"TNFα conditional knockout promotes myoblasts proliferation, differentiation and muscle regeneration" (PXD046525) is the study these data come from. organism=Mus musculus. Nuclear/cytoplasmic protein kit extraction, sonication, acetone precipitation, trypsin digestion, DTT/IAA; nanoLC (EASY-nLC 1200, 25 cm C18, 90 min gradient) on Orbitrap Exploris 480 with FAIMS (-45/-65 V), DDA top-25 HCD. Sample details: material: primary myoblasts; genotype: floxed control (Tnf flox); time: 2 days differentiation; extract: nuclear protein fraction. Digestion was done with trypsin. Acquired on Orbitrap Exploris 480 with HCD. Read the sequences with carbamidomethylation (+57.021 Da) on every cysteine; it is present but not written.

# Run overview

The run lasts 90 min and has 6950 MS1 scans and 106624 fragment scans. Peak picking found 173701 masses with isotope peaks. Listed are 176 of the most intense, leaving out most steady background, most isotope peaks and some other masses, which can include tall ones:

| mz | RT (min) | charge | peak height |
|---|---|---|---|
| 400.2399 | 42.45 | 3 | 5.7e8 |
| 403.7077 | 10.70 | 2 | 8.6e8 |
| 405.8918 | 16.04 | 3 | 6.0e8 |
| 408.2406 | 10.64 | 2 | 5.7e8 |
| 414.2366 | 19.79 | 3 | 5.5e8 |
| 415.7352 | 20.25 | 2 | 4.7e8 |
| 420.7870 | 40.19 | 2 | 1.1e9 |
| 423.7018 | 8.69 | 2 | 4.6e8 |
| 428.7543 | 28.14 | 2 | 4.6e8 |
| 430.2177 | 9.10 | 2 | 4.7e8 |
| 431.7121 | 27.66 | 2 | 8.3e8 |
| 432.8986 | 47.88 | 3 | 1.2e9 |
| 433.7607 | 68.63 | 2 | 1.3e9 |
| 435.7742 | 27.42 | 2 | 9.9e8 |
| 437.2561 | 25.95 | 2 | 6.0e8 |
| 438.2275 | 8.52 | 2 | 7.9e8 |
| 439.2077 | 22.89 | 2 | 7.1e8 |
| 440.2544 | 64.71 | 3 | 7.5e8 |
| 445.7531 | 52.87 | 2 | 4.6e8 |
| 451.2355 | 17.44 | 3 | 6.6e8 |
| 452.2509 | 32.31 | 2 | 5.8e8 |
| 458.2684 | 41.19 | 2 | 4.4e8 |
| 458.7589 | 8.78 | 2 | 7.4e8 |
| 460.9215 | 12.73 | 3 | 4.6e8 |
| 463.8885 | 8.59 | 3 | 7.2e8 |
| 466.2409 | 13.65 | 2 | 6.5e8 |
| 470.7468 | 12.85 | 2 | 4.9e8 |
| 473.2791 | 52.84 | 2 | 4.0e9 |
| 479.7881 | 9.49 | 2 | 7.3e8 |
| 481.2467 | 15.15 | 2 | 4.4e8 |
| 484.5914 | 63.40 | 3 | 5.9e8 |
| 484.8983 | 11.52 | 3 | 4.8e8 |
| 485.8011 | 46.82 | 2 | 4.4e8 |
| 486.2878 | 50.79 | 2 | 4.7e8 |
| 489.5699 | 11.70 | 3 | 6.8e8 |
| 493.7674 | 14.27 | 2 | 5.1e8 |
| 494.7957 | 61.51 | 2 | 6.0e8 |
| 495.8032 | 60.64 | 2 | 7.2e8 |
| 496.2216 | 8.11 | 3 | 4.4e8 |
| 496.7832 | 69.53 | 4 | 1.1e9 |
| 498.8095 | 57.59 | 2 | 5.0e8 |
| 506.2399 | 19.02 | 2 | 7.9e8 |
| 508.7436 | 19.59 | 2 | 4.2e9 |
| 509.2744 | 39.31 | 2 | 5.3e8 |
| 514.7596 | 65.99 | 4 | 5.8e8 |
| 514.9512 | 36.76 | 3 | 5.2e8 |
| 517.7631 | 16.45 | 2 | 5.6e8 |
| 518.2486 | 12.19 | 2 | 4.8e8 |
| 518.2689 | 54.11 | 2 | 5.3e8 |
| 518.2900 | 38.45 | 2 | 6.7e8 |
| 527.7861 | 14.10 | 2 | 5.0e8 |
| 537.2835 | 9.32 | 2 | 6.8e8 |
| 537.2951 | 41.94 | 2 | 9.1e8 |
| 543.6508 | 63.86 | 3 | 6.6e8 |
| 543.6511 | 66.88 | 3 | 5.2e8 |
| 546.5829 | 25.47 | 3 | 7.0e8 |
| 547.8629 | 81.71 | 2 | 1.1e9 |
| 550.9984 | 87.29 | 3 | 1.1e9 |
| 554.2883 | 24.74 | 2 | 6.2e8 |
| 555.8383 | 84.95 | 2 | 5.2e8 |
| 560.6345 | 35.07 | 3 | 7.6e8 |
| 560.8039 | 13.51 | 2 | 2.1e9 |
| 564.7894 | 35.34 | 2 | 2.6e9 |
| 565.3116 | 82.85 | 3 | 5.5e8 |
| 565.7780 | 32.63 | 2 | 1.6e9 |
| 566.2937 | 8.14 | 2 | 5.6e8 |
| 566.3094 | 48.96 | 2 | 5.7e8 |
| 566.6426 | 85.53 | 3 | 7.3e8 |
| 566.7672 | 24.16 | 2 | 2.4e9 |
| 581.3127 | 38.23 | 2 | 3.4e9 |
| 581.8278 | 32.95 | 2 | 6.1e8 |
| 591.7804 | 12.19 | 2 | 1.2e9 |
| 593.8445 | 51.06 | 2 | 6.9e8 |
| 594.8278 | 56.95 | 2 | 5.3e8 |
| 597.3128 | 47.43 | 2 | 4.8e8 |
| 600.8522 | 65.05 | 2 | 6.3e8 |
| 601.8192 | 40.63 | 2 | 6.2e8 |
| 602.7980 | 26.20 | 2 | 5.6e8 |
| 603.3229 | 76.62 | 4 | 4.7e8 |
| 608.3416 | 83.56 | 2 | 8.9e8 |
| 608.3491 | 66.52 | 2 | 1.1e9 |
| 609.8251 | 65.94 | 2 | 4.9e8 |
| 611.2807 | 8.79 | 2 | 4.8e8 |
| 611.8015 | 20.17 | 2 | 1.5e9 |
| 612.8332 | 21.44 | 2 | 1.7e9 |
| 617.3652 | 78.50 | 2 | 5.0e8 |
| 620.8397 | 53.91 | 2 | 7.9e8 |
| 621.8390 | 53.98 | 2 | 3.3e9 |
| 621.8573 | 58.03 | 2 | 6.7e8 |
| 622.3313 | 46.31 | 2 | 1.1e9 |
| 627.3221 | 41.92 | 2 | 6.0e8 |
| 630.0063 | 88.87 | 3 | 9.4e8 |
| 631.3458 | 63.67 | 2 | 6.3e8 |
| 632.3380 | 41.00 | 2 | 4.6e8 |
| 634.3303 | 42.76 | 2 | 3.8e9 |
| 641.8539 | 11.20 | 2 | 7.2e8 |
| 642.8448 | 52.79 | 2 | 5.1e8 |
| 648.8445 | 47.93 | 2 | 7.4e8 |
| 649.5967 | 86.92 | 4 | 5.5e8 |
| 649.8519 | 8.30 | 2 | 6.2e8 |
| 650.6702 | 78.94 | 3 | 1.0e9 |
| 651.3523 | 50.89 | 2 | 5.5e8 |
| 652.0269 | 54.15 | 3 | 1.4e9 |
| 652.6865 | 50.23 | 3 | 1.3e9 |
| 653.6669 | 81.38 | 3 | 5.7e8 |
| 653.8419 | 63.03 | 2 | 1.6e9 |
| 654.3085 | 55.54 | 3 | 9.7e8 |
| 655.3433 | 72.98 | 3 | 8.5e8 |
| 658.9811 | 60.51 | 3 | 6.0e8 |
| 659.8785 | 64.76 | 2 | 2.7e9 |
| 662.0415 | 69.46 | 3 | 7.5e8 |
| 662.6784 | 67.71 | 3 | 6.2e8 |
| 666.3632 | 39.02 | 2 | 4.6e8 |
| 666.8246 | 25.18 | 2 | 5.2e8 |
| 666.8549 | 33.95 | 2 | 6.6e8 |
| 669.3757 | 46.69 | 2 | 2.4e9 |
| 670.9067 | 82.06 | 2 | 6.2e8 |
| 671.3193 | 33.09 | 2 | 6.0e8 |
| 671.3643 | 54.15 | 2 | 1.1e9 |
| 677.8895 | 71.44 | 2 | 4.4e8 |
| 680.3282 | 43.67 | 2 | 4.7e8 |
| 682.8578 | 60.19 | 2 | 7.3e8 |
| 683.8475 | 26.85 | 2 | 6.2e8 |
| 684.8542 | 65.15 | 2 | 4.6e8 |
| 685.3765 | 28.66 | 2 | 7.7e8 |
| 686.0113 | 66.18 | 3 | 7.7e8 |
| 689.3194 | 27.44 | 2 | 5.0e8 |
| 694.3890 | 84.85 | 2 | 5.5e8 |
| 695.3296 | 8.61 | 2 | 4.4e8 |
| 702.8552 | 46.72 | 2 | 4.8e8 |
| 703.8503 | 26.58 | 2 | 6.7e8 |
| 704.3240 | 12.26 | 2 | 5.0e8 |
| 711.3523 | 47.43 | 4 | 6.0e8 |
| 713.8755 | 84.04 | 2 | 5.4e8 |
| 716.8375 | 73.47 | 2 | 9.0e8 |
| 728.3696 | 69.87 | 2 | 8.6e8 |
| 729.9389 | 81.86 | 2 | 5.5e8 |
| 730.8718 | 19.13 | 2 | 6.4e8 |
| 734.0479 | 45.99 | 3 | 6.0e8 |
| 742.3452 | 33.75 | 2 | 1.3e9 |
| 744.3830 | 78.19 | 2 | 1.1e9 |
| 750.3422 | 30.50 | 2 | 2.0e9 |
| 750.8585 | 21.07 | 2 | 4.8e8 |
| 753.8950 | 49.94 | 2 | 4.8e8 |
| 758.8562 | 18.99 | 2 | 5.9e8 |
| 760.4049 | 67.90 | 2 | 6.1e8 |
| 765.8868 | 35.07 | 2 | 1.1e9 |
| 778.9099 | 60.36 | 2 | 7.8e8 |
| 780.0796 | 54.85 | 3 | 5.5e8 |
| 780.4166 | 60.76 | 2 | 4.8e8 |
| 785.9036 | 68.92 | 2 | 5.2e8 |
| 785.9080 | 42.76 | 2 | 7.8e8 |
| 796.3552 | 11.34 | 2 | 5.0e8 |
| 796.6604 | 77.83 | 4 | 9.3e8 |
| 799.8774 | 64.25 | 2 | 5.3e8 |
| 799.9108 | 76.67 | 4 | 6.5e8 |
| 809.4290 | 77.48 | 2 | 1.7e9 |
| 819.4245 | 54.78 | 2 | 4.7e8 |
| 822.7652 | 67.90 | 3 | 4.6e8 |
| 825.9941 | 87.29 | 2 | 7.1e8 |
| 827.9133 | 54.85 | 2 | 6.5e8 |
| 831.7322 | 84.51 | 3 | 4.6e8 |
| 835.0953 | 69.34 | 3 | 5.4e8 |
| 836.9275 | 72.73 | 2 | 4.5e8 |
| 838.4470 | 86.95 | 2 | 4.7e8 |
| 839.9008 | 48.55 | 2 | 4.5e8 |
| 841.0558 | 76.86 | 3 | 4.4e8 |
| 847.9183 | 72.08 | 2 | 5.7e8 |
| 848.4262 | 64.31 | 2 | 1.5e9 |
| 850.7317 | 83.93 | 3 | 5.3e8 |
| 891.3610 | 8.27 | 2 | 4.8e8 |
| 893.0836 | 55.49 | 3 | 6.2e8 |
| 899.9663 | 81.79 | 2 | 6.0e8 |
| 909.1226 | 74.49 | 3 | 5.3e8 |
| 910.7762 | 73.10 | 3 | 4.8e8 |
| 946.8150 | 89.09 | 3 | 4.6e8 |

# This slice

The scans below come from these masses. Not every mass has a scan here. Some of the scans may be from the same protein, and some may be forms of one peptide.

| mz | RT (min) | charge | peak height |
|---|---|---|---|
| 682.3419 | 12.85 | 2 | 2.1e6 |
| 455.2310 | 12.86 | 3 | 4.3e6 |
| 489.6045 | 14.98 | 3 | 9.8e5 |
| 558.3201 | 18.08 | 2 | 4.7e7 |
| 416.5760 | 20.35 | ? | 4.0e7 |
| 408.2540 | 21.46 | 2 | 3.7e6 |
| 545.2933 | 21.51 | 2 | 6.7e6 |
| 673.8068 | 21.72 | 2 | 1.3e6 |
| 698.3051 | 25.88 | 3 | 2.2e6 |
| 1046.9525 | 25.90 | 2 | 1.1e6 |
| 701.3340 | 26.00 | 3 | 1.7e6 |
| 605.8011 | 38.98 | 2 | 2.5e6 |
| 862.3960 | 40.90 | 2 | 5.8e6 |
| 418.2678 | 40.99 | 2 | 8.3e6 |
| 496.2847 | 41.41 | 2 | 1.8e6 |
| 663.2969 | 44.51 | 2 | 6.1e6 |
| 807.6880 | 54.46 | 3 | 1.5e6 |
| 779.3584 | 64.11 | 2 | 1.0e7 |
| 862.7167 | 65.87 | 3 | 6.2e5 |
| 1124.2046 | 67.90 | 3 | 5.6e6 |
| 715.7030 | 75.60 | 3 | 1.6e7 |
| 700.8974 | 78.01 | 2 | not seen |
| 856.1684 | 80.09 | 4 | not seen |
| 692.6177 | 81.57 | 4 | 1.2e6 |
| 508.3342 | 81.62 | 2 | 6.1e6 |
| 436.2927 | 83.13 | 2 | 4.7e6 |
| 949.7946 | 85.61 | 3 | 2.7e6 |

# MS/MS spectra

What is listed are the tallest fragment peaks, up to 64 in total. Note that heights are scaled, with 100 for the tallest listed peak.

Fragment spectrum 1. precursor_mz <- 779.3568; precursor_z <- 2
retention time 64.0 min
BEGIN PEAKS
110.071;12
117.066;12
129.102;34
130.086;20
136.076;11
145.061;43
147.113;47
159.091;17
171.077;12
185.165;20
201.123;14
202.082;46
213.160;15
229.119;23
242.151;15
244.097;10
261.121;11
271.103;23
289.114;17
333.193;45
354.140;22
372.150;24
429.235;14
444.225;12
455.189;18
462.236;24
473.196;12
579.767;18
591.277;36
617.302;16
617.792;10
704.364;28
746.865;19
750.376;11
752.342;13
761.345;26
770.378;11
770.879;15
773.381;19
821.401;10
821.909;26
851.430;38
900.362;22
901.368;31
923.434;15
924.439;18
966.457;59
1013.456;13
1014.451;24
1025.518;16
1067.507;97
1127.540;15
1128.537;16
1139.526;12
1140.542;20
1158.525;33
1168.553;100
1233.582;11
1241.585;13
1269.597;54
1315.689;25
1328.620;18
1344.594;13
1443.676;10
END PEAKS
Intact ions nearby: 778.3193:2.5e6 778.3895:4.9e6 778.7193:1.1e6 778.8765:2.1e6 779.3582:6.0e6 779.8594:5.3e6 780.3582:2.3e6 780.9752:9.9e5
What each peak is: 117.066 a2, 129.102 y1-H2O, 130.086 y1-NH3, 145.061 b2, 147.113 y1, 159.091 imm(W), 202.082 b3, 261.121 a4, 271.103 b4-H2O, 289.114 b4, 333.193 y2, 372.150 b5-H2O, 444.225 y3-H2O, 462.236 y3, 473.196 b6-H2O, 591.277 y4, 704.364 y5, 851.430 y6, 966.457 y7, 1067.507 y8, 1168.553 y9, 1269.597 y10
Rank 1: SGGSTTTDFLEEWK (99%)
Source protein: PRKC apoptosis WT1 regulator protein (Pawr, Q925B0)

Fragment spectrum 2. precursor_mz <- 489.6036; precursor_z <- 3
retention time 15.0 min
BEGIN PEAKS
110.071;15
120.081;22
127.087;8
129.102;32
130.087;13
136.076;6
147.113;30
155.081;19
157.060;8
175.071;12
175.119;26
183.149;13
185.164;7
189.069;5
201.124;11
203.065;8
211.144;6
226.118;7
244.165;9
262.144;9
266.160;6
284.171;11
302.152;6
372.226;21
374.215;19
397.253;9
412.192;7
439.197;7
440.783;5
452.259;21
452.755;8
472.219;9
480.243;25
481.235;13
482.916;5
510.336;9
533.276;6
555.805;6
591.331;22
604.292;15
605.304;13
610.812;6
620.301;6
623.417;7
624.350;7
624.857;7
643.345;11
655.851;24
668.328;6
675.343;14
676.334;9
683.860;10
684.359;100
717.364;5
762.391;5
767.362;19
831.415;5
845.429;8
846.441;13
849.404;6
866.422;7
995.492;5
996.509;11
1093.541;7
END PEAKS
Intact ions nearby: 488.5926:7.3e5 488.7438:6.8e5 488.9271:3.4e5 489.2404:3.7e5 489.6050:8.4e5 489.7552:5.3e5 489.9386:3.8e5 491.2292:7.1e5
What each peak is: 110.071 imm(H), 129.102 y1-H2O, 130.087 y1-NH3, 147.113 y1, 175.071 a2, 203.065 b2, 266.160 y2-H2O, 284.171 y2, 397.253 y3, 510.336 y4, 623.417 y5, 624.350 y10-NH3^2+, 624.857 y10-NH3^2+ M+1
Rank 1: SDQKQEQLLLHK (90%)
Source protein: Signal transducer and activator of transcription 1 (Stat1, P42225)

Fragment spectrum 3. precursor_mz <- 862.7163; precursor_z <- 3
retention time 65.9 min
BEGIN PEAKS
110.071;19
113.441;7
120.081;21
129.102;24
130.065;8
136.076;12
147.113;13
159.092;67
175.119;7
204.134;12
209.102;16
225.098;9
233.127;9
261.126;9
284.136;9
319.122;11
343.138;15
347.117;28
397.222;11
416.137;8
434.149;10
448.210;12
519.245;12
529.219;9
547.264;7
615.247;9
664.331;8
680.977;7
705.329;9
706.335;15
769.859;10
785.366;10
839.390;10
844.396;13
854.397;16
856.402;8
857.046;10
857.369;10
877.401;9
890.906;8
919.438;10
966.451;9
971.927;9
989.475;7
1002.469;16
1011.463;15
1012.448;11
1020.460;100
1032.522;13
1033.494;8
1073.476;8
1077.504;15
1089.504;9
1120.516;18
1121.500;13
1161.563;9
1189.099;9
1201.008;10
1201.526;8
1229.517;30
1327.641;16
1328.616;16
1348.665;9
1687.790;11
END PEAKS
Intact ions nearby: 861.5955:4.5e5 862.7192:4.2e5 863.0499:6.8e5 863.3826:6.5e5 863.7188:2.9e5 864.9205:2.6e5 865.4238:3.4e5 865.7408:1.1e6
What each peak is: 129.102 y1-H2O, 136.076 imm(Y), 147.113 y1, 159.092 imm(W), 204.134 y2, 233.127 internal-PY-CO, 261.126 internal-PY, 319.122 a2, 347.117 b2, 416.137 b3-H2O, 434.149 b3, 529.219 b4-H2O, 857.046 p-NH3^3+, 919.438 y8, 971.927 y16^2+, 1020.460 y17^2+, 1032.522 y9, 1120.516 y19^2+, 1161.563 y10
Rank 1: WCSLPYEDSTWELKEDVDEGK (99%)
Source protein: Chromodomain-helicase-DNA-binding protein 8 (Chd8, Q09XV5)

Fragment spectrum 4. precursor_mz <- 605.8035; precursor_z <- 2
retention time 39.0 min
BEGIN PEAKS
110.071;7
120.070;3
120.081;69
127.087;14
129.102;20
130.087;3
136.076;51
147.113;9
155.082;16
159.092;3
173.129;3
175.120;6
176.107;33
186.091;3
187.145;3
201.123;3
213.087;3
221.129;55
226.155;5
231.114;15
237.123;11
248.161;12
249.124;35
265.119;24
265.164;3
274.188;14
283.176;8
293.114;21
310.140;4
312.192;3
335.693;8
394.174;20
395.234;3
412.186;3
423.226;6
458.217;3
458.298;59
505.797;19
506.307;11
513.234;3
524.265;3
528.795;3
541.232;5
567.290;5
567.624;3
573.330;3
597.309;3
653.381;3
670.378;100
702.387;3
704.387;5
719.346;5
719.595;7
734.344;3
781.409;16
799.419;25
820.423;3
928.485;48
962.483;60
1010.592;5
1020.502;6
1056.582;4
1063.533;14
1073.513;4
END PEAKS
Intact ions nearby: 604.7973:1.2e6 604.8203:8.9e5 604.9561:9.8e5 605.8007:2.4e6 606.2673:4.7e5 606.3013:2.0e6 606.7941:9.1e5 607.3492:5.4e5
What each peak is: 120.081 imm(F), 129.102 y1-H2O, 130.087 y1-NH3, 136.076 imm(Y), 147.113 y1, 213.087 internal-PD, 221.129 a2, 231.114 b2-H2O, 237.123 internal-TY-CO, 248.161 y2, 249.124 b2, 265.119 internal-TY, 293.114 internal-YE, 310.140 internal-PDP, 312.192 internal-PIT, 335.693 y6^2+, 394.174 b3-H2O, 412.186 b3, 423.226 internal-PDPI, 458.298 y4, 513.234 a4, 541.232 b4, 573.330 y5, 670.378 y6, 781.409 y7-H2O, 799.419 y7, 962.483 y8, 1063.533 y9
Rank 1: FTYEPDPITK (99%)
Source protein: Signal transducer and activator of transcription 1 (Stat1, P42225)

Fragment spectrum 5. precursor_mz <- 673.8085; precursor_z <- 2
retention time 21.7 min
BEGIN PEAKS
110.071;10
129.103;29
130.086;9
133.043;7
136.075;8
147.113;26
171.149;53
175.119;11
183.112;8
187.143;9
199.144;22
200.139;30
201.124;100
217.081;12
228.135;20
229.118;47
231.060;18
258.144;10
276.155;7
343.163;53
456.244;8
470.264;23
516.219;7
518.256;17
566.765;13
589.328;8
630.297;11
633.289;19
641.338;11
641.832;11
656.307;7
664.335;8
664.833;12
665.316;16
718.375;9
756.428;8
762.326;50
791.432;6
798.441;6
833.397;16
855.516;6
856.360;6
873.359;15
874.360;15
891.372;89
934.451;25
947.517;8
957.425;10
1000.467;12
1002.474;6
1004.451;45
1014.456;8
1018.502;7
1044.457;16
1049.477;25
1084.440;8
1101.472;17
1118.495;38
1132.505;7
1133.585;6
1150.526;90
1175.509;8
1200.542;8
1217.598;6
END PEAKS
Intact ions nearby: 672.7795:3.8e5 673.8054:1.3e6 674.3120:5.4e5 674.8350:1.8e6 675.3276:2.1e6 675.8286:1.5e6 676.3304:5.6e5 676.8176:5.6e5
What each peak is: 129.103 y1-H2O, 130.086 y1-NH3, 147.113 y1, 200.139 internal-LN-CO, 201.124 a2, 228.135 internal-LN, 229.118 b2, 258.144 y2-H2O, 276.155 y2, 343.163 b3, 456.244 b4, 470.264 internal-LNLE, 518.256 y4, 633.289 y5, 762.326 y6, 873.359 y7-H2O, 874.360 y7-H2O M+1, 891.372 y7, 1004.451 y8, 1101.472 y9-NH3, 1118.495 y9
Rank 1: DLNLEEDNQEK (99%)
Source protein: Interferon-activable protein 205-A (Ifi205a, Q8CGE8)

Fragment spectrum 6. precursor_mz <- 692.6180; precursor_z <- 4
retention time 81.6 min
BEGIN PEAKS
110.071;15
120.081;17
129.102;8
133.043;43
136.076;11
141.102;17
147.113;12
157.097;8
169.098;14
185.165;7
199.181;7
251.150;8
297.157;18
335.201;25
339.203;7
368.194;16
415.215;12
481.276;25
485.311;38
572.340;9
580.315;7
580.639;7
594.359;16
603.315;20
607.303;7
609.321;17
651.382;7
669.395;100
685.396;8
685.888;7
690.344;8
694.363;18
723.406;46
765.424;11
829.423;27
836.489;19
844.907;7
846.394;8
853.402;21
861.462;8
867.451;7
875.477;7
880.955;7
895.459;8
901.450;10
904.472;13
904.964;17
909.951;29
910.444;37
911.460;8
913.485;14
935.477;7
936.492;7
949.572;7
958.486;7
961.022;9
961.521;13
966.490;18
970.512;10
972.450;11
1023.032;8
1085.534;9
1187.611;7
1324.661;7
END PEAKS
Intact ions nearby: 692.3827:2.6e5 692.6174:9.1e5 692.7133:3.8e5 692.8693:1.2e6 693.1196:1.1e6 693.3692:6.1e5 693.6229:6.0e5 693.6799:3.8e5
What each peak is: 110.071 imm(H), 129.102 y1-H2O, 133.043 imm(C(cam)), 141.102 a2, 147.113 y1, 169.098 b2, 297.157 b3, 335.201 y6^2+, 339.203 internal-PLQ, 368.194 b4, 415.215 y7^2+, 481.276 b5, 485.311 y4, 572.340 y5, 580.315 b16^3+, 594.359 b6, 609.321 b17^3+, 651.382 y6-H2O, 669.395 y6, 723.406 b7, 829.423 y7, 836.489 b8, 853.402 y15^2+, 904.472 b17-H2O^2+, 904.964 b17-NH3^2+, 909.951 y16^2+, 913.485 b17^2+, 949.572 b9, 961.022 b18-H2O^2+, 961.521 b18-H2O^2+ M+1, 966.490 y17^2+, 1023.032 y18^2+, 1187.611 y11, 1324.661 y12
Rank 1: PAQALLELLLEDHHSASLCPSPLQK (99%)
Source protein: Zinc finger FYVE domain-containing protein 26 (Zfyve26, Q5DU37)

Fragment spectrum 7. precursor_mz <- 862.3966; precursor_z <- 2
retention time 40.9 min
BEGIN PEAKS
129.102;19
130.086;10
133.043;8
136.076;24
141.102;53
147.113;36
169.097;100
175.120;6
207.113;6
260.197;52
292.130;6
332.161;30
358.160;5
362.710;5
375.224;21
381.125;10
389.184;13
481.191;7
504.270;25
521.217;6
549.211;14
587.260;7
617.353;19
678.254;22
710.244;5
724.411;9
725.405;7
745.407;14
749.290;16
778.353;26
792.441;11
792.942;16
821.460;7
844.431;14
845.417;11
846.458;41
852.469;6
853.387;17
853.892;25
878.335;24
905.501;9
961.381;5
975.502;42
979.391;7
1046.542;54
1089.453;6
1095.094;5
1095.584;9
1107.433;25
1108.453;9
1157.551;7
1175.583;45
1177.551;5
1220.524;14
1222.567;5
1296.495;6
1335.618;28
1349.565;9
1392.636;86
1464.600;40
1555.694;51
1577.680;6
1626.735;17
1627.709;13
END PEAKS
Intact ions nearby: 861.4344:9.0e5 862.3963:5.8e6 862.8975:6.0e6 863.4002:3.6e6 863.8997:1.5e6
What each peak is: 129.102 y1-H2O, 130.086 y1-NH3, 133.043 imm(C(cam)), 136.076 imm(Y), 141.102 a2, 147.113 y1, 169.097 b2, 260.197 y2, 292.130 internal-AYG, 332.161 b3, 358.160 internal-IED, 375.224 y3, 381.125 internal-YGC, 389.184 b4, 504.270 y4, 521.217 a5, 549.211 b5, 617.353 y5, 678.254 b6, 745.407 y6, 749.290 b7, 778.353 y13^2+, 846.458 y7, 853.387 p-H2O^2+, 853.892 p-NH3^2+, 878.335 b8, 961.381 b9-H2O, 975.502 y8, 979.391 b9, 1046.542 y9, 1107.433 b10, 1175.583 y10, 1220.524 b11, 1335.618 y11, 1349.565 b12, 1392.636 y12, 1464.600 b13, 1555.694 y13, 1577.680 b14, 1626.735 y14
Rank 1: PAYGCEAETQIEDIK (99%)
Source protein: Cation-independent mannose-6-phosphate receptor (Igf2r, Q07113)

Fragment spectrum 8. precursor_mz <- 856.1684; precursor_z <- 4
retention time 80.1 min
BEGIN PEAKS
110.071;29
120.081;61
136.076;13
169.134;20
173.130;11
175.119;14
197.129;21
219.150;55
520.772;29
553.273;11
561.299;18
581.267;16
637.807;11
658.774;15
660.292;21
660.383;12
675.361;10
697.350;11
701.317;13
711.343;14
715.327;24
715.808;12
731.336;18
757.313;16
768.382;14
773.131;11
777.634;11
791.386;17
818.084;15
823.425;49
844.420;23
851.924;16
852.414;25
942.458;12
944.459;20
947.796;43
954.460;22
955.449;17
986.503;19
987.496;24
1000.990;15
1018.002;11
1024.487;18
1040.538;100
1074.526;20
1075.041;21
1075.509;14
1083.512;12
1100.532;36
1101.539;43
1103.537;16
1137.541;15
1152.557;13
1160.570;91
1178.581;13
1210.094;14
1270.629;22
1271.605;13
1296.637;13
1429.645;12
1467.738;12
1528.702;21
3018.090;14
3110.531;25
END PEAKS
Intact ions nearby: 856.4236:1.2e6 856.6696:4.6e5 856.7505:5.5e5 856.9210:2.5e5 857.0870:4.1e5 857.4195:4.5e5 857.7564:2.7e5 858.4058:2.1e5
What each peak is: 110.071 imm(H), 120.081 imm(F), 136.076 imm(Y), 173.130 a2, 175.119 y1, 553.273 a5, 581.267 b5, 637.807 b12^2+, 711.343 b13^2+, 791.386 y7, 851.924 y14^2+, 944.459 y16^2+, 947.796 y25^3+, 954.460 y8, 1000.990 y17^2+, 1074.526 y18^2+, 1083.512 y9-H2O, 1101.539 y9, 1137.541 b11, 1152.557 b21-NH3^2+
Rank 1: SLDQHPSLATSHFLANYLTSHFYGELTTDR (90%)
Source protein: Zinc finger FYVE domain-containing protein 26 (Zfyve26, Q5DU37)

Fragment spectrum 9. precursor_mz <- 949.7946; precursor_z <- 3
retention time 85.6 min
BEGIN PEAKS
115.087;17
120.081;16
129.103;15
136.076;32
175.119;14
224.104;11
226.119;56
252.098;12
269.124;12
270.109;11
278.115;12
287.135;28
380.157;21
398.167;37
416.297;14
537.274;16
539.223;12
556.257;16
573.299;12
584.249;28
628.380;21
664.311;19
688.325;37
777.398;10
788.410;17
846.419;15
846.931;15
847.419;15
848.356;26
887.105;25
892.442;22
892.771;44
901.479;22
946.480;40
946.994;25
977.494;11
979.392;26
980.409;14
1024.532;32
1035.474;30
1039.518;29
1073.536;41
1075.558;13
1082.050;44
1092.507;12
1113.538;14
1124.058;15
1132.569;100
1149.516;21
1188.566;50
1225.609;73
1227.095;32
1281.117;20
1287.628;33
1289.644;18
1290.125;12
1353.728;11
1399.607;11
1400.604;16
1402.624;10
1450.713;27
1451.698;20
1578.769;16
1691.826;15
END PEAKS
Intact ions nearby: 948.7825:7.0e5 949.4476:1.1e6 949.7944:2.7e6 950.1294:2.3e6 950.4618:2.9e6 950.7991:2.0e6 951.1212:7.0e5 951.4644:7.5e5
What each peak is: 136.076 imm(Y), 175.119 y1, 226.119 internal-PQ, 252.098 b3-H2O, 270.109 b3, 380.157 b4-H2O, 398.167 b4, 416.297 y3, 537.274 y9^2+, 584.249 b5, 628.380 y5, 788.410 y6, 846.419 y14^2+, 892.442 y23^3+, 892.771 y23^3+ M+1, 901.479 y7, 946.480 y16^2+, 1024.532 y18^2+, 1073.536 y9, 1082.050 y19^2+, 1124.058 y20-NH3^2+, 1132.569 y20^2+, 1188.566 y10, 1225.609 y21^2+, 1281.117 y22-NH3^2+, 1287.628 y11, 1289.644 y22^2+, 1450.713 y12, 1578.769 y13, 1691.826 y14
Rank 1: DGPQWTDGVTVLQYVDGDLCPDKIR (99%)
Source protein: Cation-independent mannose-6-phosphate receptor (Igf2r, Q07113)
Probably mixed in: YNLCIIPIGGGTSVSYGLMCPADETR (3+, m/z 948.79): 278.115 b2, 664.311 b5, 688.325 y6, 777.398 b6, 848.356 y7, 979.392 y8, 1399.607 y12

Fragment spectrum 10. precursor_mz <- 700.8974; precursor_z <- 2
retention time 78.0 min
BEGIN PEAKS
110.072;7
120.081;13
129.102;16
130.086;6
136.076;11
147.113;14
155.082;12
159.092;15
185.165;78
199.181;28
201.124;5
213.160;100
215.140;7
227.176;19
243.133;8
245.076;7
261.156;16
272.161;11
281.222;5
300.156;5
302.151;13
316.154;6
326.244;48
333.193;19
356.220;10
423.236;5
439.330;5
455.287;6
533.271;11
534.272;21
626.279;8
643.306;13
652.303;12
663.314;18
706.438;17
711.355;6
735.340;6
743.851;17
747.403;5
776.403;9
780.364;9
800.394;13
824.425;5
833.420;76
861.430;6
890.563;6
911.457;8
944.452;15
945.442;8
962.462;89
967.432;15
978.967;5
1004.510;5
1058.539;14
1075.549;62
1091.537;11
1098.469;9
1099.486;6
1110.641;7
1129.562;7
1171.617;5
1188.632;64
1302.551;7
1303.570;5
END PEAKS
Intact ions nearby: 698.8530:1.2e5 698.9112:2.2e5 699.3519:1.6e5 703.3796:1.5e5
What each peak is: 129.102 y1-H2O, 130.086 y1-NH3, 147.113 y1, 185.165 a2, 199.181 internal-LL-CO, 213.160 b2, 215.140 internal-LE-CO, 227.176 internal-LL, 243.133 internal-LE, 261.156 y2, 300.156 internal-LEG, 326.244 b3, 356.220 internal-LLE, 439.330 b4, 455.287 internal-VLLE, 534.272 y4, 663.314 y5, 776.403 y6, 833.420 y7, 944.452 y8-H2O, 945.442 y8-NH3, 962.462 y8, 1075.549 y9, 1188.632 y10
Rank 1: LVLLEGLECINK (99%)
Source protein: Interferon-activable protein 205-A (Ifi205a, Q8CGE8)

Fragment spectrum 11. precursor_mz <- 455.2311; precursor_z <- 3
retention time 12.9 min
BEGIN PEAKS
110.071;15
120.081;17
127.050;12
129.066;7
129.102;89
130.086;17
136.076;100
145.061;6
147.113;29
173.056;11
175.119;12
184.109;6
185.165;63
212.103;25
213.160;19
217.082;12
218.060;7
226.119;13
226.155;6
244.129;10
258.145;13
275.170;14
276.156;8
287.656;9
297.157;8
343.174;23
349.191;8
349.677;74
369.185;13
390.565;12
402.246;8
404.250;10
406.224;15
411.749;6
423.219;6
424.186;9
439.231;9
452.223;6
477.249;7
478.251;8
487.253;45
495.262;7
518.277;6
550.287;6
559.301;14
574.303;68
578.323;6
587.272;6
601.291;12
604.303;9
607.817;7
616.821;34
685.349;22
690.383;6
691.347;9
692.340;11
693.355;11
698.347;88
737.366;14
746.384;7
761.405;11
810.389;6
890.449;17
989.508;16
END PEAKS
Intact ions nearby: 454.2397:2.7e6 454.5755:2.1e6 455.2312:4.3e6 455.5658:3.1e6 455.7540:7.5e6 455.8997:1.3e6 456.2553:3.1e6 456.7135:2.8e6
What each peak is: 129.102 y1-H2O, 130.086 y1-NH3, 147.113 y1, 258.145 y2-H2O, 276.156 y2, 404.250 y3, 495.262 y8^2+, 559.301 y9^2+, 607.817 y10-H2O^2+, 616.821 y10^2+, 761.405 y6, 890.449 y7, 989.508 y8
Rank 1: MDKVEDELKEK (99%)
Source protein: Structural maintenance of chromosomes protein 1A (Smc1a, Q9CU62)
Probably mixed in: GDYPQAMK (2+, m/z 455.21): 173.056 b2, 349.191 y3, 477.249 y4, 574.303 y5, 737.366 y6

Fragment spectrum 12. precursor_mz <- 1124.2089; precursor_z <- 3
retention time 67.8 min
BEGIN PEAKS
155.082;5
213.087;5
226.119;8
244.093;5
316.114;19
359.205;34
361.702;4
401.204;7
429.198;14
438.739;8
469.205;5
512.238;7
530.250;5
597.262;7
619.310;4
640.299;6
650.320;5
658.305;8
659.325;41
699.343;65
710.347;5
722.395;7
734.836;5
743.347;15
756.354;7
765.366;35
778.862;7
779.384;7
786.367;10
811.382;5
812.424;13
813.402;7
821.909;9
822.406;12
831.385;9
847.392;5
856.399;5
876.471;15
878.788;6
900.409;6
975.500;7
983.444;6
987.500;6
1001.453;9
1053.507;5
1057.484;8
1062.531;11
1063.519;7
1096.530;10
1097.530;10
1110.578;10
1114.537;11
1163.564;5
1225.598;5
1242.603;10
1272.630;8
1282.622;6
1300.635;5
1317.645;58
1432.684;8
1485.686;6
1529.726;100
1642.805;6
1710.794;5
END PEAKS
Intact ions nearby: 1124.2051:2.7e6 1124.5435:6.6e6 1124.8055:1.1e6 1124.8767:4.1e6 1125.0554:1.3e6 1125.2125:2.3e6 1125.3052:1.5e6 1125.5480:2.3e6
What each peak is: 155.082 internal-PG, 213.087 internal-PD, 226.119 internal-PQ, 244.093 internal-NE, 316.114 b3, 359.205 y3, 401.204 a4, 429.198 b4, 512.238 b5-H2O, 530.250 b5, 619.310 internal-PGTSYL, 640.299 b6-H2O, 650.320 y12-H2O^2+, 658.305 b6, 659.325 y12^2+, 699.343 y6, 756.354 y14-H2O^2+, 765.366 y14^2+, 786.367 b7, 812.424 y7, 813.402 y15-NH3^2+, 821.909 y15^2+, 822.406 y15^2+ M+1, 900.409 b8, 975.500 y8, 983.444 b9-H2O, 1001.453 b9, 1062.531 y9, 1096.530 b10-H2O, 1097.530 b10-H2O M+1, 1114.537 b10, 1163.564 y10, 1242.603 b11, 1317.645 y12, 1432.684 y13, 1485.686 b13, 1529.726 y14, 1642.805 y15, 1710.794 b16-H2O
Rank 1: EDAITQQNTIQNEAATLPDPGTSYLPQDPSR (98%)
Source protein: PRKC apoptosis WT1 regulator protein (Pawr, Q925B0)

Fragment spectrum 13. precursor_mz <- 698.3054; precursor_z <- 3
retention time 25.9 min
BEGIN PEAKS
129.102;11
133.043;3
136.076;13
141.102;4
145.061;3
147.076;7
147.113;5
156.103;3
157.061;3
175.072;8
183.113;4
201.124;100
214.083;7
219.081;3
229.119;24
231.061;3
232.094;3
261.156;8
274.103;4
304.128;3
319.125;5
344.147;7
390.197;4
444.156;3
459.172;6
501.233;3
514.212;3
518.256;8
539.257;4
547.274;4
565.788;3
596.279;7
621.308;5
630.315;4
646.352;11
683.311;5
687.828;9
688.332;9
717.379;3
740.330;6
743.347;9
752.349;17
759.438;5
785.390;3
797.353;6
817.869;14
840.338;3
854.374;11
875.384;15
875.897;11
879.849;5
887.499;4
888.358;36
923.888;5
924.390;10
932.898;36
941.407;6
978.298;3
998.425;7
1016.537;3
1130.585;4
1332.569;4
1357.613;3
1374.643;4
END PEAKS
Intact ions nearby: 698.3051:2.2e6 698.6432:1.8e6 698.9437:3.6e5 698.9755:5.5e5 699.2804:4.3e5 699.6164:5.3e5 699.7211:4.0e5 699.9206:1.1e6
What each peak is: 129.102 y1-H2O, 147.113 y1, 201.124 a2, 229.119 b2, 231.061 internal-DD, 261.156 y2, 344.147 b3, 390.197 y3, 459.172 b4, 501.233 y4-NH3, 518.256 y4, 565.788 y9^2+, 621.308 y10-H2O^2+, 630.315 y10^2+, 646.352 y5, 687.828 y11^2+, 688.332 y11^2+ M+1, 743.347 y12-H2O^2+, 752.349 y12^2+, 759.438 y6, 817.869 y13^2+, 875.384 y14^2+, 887.499 y7, 923.888 y15-H2O^2+, 924.390 y15-NH3^2+, 932.898 y15^2+, 1016.537 y8, 1130.585 y9, 1357.613 y11-NH3, 1374.643 y11
Rank 1: DLDDMEDENEQLKQENK (99%)
Source protein: PRKC apoptosis WT1 regulator protein (Pawr, Q925B0)

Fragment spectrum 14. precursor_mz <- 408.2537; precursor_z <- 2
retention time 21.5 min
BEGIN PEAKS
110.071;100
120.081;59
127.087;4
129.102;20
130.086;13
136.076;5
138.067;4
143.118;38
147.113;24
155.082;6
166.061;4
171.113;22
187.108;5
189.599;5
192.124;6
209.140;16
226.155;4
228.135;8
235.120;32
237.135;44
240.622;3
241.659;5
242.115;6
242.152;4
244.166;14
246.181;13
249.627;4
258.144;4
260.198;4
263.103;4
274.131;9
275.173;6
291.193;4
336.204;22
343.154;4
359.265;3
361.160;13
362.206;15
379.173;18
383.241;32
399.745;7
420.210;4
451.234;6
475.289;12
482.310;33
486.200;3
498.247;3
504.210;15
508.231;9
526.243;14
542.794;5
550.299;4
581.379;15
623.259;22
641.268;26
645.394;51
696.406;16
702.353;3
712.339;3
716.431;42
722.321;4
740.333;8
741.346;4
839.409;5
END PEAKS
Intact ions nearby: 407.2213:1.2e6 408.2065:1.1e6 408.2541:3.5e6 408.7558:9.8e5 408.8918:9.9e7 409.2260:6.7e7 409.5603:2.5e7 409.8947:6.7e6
What each peak is: 129.102 y1-H2O, 130.086 y1-NH3, 143.118 a2, 147.113 y1, 171.113 b2, 228.135 b3, 242.152 internal-AGL, 258.144 y2-NH3, 275.173 y2, 362.206 y3, 399.745 p-NH3^2+, 475.289 y4, 645.394 y6, 716.431 y7
Rank 1: VAGLLSQK (99%)
Source protein: Cation-independent mannose-6-phosphate receptor (Igf2r, Q07113)
Probably mixed in: HPGSFDVVHVK (3+, m/z 407.88): 235.120 b2, 246.181 y2, 379.173 b4, 383.241 y3, 482.310 y4, 526.243 b5, 581.379 y5, 641.268 b6, 696.406 y6, 740.333 b7, 839.409 b8

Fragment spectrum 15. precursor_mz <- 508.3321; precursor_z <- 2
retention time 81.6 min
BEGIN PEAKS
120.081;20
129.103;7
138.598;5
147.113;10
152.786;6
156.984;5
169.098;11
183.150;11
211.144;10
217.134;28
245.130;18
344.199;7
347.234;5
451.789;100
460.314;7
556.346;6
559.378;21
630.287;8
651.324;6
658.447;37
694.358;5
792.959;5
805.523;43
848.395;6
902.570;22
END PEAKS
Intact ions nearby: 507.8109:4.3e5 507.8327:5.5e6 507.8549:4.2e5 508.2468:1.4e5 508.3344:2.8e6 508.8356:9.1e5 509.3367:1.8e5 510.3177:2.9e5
What each peak is: 120.081 imm(F), 129.103 y1-H2O, 147.113 y1, 183.150 a2, 211.144 b2, 217.134 internal-PF-CO, 245.130 internal-PF, 344.199 internal-PFV, 347.234 y3, 451.789 y8^2+, 460.314 y4, 556.346 b5, 559.378 y5, 658.447 y6, 805.523 y7, 902.570 y8
Rank 1: IPFVVLSLK (99%)
Source protein: Meiosis regulator and mRNA stability factor 1 (Marf1, Q8BJ34)

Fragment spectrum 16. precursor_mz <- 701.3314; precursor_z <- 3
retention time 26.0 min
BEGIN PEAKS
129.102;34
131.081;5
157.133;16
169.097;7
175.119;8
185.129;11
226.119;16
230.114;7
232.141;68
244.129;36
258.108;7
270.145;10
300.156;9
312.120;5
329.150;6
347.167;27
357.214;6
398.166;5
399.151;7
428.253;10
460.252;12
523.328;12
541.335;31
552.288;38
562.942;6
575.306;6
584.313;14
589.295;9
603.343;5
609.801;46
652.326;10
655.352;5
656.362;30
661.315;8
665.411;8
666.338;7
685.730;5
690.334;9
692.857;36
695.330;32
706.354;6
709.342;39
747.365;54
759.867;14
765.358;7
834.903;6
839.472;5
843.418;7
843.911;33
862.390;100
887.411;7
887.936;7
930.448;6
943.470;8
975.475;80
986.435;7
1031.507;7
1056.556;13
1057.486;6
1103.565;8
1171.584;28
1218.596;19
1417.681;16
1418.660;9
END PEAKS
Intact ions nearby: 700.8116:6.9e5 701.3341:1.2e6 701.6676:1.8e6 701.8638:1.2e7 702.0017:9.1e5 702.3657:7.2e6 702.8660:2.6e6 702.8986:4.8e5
What each peak is: 175.119 y1, 230.114 a2, 258.108 b2, 312.120 b3-NH3, 329.150 b3, 398.166 b4-H2O, 399.151 b4-NH3, 575.306 y5, 695.330 p-H2O^3+, 706.354 y6, 709.342 y13^2+, 759.867 y14^2+, 834.903 y16-H2O^2+, 843.418 y7, 843.911 y16^2+, 887.411 y17^2+, 930.448 y8, 1031.507 y9, 1417.681 y13
Rank 1: QEASPATPTSTTSHMLASER (99%)
Source protein: Interferon-activable protein 205-A (Ifi205a, Q8CGE8)

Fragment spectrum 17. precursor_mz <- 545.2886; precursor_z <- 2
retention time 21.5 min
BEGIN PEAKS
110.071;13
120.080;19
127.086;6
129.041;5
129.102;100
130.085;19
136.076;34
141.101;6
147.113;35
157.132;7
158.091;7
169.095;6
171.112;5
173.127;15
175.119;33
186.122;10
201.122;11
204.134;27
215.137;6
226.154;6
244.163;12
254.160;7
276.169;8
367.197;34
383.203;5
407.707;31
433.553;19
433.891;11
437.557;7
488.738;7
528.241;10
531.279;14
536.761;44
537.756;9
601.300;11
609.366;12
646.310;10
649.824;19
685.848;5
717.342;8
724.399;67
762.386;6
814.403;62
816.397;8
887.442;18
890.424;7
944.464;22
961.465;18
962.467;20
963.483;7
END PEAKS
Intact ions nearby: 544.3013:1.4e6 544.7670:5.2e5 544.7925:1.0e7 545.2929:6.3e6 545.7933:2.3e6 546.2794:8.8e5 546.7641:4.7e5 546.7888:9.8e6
What each peak is: 120.080 imm(F), 158.091 y1-NH3, 175.119 y1, 276.169 b2, 407.707 y8^2+, 531.279 y5, 536.761 p-NH3^2+, 646.310 y6, 717.342 y7, 814.403 y8, 944.464 y9-NH3, 961.465 y9, 962.467 y9 M+1
Rank 1: KFPADAGLDR (99%)
Source protein: Interferon-activable protein 205-A (Ifi205a, Q8CGE8)

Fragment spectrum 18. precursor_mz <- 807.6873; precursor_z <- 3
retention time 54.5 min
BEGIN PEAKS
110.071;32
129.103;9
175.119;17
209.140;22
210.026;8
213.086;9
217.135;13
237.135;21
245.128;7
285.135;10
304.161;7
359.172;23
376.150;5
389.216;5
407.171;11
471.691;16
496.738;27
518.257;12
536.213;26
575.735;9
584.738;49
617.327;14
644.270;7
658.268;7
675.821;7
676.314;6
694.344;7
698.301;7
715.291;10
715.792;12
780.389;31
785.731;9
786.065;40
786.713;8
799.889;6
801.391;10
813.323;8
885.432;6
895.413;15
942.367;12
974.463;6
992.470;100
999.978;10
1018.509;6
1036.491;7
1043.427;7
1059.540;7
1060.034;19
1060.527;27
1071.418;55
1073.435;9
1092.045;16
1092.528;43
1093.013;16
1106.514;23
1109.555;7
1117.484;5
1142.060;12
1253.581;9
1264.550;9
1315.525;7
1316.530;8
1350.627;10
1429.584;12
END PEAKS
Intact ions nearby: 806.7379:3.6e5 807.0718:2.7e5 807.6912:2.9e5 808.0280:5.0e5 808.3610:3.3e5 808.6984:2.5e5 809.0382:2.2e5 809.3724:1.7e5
What each peak is: 110.071 imm(H), 175.119 y1, 213.086 internal-PD, 217.135 internal-PF-CO, 245.128 internal-PF, 285.135 b2, 359.172 internal-PFN, 376.150 internal-PDY, 389.216 y3, 407.171 b6^2+, 471.691 b7^2+, 496.738 y8^2+, 518.257 y4, 536.213 b8^2+, 575.735 b9-H2O^2+, 584.738 b9^2+, 617.327 y5, 658.268 b10^2+, 675.821 y11^2+, 698.301 b5, 715.291 b11^2+, 715.792 b11^2+ M+1, 780.389 y6, 895.413 y7, 942.367 b7, 974.463 y8-H2O, 992.470 y8, 1043.427 a8, 1071.418 b8, 1106.514 y9, 1253.581 y10, 1350.627 y11, 1429.584 b11
Rank 1: HFFHEDEEPFNPDYVEVDR (99%)
Source protein: Chromodomain-helicase-DNA-binding protein 8 (Chd8, Q09XV5)

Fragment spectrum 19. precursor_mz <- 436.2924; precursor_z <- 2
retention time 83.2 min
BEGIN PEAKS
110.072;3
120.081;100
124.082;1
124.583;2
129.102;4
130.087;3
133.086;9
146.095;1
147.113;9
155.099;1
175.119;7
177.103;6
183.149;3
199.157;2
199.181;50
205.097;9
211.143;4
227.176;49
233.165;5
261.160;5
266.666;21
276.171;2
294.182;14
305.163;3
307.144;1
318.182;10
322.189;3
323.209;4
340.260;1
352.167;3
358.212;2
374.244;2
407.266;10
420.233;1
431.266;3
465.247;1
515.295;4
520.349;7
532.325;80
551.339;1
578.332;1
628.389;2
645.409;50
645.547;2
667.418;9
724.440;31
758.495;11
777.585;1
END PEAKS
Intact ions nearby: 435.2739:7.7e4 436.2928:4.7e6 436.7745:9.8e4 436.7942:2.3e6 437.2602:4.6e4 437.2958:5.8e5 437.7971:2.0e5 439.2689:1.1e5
What each peak is: 120.081 imm(F), 175.119 y1, 183.149 internal-LP-CO, 199.181 a2, 211.143 internal-LP, 227.176 b2, 233.165 internal-LF-CO, 261.160 internal-LF, 266.666 y4^2+, 305.163 y2-NH3, 322.189 y2, 323.209 y5^2+, 340.260 b3, 358.212 internal-PLF, 515.295 y4-NH3, 532.325 y4, 628.389 y5-NH3, 645.409 y5, 758.495 y6
Rank 1: LLLPLFR (65%); or another sequence or form (35%)
Source protein: N-terminal Xaa-Pro-Lys N-methyltransferase 1 (Ntmt1, Q8R2U4) (or a close relative), if the peptide is right

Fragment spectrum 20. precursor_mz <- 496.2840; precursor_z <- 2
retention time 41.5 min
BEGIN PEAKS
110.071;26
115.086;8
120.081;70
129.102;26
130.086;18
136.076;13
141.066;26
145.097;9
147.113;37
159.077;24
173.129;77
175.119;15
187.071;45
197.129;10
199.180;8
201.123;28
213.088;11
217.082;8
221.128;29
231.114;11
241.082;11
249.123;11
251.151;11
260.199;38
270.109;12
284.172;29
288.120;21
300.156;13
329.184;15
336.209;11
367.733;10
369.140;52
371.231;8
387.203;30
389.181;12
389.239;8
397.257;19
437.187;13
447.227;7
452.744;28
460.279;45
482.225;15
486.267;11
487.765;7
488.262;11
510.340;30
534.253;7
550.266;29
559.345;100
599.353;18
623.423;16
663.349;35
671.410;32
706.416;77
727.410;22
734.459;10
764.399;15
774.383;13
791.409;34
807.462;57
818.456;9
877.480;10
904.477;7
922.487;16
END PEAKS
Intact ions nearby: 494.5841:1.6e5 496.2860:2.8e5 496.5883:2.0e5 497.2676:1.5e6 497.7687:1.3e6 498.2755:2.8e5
Relative to scan 2, the neutral mass is about 475.24 Da lighter. The peaks in common include scan 2's y1, y2, y3, y4 and y5.
What each peak is: 110.071 imm(H), 129.102 y1-H2O, 130.086 y1-NH3, 147.113 y1, 213.088 a2, 241.082 b2, 284.172 y2, 367.733 y6-NH3^2+, 369.140 b3, 397.257 y3, 482.225 b4, 487.765 p-NH3^2+, 510.340 y4, 623.423 y5, 734.459 y6-NH3
Rank 1: (pyro)-QEQLLLHK (99%)
Source protein: Signal transducer and activator of transcription 1 (Stat1, P42225)

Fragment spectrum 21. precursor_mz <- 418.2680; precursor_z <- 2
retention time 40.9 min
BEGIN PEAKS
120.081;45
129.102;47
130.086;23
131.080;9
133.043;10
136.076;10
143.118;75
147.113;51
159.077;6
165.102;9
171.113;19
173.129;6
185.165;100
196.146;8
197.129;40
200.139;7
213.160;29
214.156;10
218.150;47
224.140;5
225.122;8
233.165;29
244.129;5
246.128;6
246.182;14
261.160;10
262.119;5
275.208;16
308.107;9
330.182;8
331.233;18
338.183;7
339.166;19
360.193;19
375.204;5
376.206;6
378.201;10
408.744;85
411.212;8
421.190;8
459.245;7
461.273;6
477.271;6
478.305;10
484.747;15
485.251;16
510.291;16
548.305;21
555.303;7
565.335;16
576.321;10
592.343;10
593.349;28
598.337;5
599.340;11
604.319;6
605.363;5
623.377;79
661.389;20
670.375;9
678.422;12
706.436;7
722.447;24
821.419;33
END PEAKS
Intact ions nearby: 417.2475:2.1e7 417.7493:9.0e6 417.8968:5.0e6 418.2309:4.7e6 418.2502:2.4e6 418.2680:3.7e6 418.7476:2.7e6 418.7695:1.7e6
What each peak is: 129.102 y1-H2O, 130.086 y1-NH3, 136.076 imm(Y), 147.113 y1, 185.165 a2, 213.160 b2, 246.182 y2, 360.193 internal-LTY-H2O, 378.201 internal-LTY, 477.271 internal-VLTY, 510.291 y4, 605.363 y5-H2O, 623.377 y5, 722.447 y6
Rank 1: LVLTYVK (90%)
Source protein: Cation-independent mannose-6-phosphate receptor (Igf2r, Q07113)
Probably mixed in: AVIFCLSADKK (3+, m/z 417.90): 171.113 b2, 275.208 y2, 461.273 y4, 548.305 y5, 661.389 y6, 821.419 y7

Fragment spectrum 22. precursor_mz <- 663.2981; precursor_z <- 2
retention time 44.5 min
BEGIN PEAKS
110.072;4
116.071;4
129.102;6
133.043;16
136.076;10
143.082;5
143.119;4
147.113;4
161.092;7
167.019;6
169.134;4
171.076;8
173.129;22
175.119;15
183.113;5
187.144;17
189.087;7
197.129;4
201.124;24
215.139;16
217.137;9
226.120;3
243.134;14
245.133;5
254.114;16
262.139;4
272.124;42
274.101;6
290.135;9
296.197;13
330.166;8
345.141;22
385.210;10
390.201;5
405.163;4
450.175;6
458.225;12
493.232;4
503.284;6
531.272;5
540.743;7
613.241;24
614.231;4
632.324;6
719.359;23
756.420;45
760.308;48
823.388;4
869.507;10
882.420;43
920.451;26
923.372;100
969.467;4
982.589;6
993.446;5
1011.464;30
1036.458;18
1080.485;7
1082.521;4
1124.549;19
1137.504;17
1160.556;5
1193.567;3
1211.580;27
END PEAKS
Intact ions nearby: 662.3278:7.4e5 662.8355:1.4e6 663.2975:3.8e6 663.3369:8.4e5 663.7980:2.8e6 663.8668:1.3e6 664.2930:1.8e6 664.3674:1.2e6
What each peak is: 133.043 imm(C(cam)), 136.076 imm(Y), 161.092 a2, 171.076 b2-H2O, 175.119 y1, 189.087 b2, 262.139 a3, 272.124 b3-H2O, 290.135 b3, 385.210 b4-H2O, 450.175 y3, 613.241 y4, 760.308 y5, 923.372 y6, 1137.504 y8
Rank 1: STTIYFYCDR (99%)
Source protein: Cation-independent mannose-6-phosphate receptor (Igf2r, Q07113)
Probably mixed in: ISLEYSELQDK (2+, m/z 662.84): 147.113 y1, 201.124 b2, 390.201 y3, 503.284 y4, 632.324 y5, 719.359 y6, 882.420 y7, 1011.464 y8, 1124.549 y9, 1211.580 y10

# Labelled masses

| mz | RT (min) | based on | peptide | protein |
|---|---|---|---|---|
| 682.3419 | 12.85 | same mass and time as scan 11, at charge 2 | MDKVEDELKEK | Smc1a |
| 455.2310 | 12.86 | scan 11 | MDKVEDELKEK | Smc1a |
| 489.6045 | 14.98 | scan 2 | SDQKQEQLLLHK | Stat1 |
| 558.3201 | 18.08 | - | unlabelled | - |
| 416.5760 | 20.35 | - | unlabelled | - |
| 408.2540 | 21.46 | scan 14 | VAGLLSQK | Igf2r |
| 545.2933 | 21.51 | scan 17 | KFPADAGLDR | Ifi205a |
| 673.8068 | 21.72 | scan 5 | DLNLEEDNQEK | Ifi205a |
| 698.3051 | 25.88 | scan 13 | DLDDMEDENEQLKQENK | Pawr |
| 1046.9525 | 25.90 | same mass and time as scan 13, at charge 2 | DLDDMEDENEQLKQENK | Pawr |
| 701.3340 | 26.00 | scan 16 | QEASPATPTSTTSHMLASER | Ifi205a |
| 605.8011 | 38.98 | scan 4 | FTYEPDPITK | Stat1 |
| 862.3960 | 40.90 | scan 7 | PAYGCEAETQIEDIK | Igf2r |
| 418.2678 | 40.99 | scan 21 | LVLTYVK | Igf2r |
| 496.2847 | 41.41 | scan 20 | (pyro)-QEQLLLHK | Stat1 |
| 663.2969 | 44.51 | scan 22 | STTIYFYCDR | Igf2r |
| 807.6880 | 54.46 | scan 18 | HFFHEDEEPFNPDYVEVDR | Chd8 |
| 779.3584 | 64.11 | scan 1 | SGGSTTTDFLEEWK | Pawr |
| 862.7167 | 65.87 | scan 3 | WCSLPYEDSTWELKEDVDEGK | Chd8 |
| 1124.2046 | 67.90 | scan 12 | EDAITQQNTIQNEAATLPDPGTSYLPQDPSR | Pawr |
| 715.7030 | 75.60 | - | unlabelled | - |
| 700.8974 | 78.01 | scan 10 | LVLLEGLECINK | Ifi205a |
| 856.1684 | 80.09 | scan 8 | SLDQHPSLATSHFLANYLTSHFYGELTTDR | Zfyve26 |
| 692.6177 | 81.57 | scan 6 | PAQALLELLLEDHHSASLCPSPLQK | Zfyve26 |
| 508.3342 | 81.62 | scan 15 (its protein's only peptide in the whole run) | IPFVVLSLK | Marf1 (rests on one peptide) |
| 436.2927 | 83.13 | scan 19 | LLLPLFR (uncertain) | Ntmt1 (or a close relative), if the peptide is right |
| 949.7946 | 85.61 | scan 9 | DGPQWTDGVTVLQYVDGDLCPDKIR | Igf2r |

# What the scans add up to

- Scans 1, 12 and 13: 3 peptides of PRKC apoptosis WT1 regulator protein (Pawr, Q925B0). These scans cover residues 8-21, 183-213 and 306-322 of its 333 residues.
- Scans 2, 4 and 20: 3 peptides of Signal transducer and activator of transcription 1 (Stat1, P42225). These scans cover residues 190-201 and 287-296 of its 749 residues.
- Scans 3 and 18: 2 peptides of Chromodomain-helicase-DNA-binding protein 8 (Chd8, Q09XV5). These scans cover residues 712-730 and 753-773 of its 2582 residues.
- Scans 5, 10, 16 and 17: 4 peptides of Interferon-activable protein 205-A (Ifi205a, Q8CGE8). These scans cover residues 8-19, 32-42, 55-64 and 100-119 of its 404 residues.
- Scans 6 and 8: 2 peptides of Zinc finger FYVE domain-containing protein 26 (Zfyve26, Q5DU37). These scans cover residues 161-185 and 1607-1636 of its 2529 residues.
- Scans 7, 9, 14, 21 and 22: 5 peptides of Cation-independent mannose-6-phosphate receptor (Igf2r, Q07113). These scans cover residues 255-261, 977-991, 1287-1294, 1319-1328 and 1435-1459 of its 2483 residues.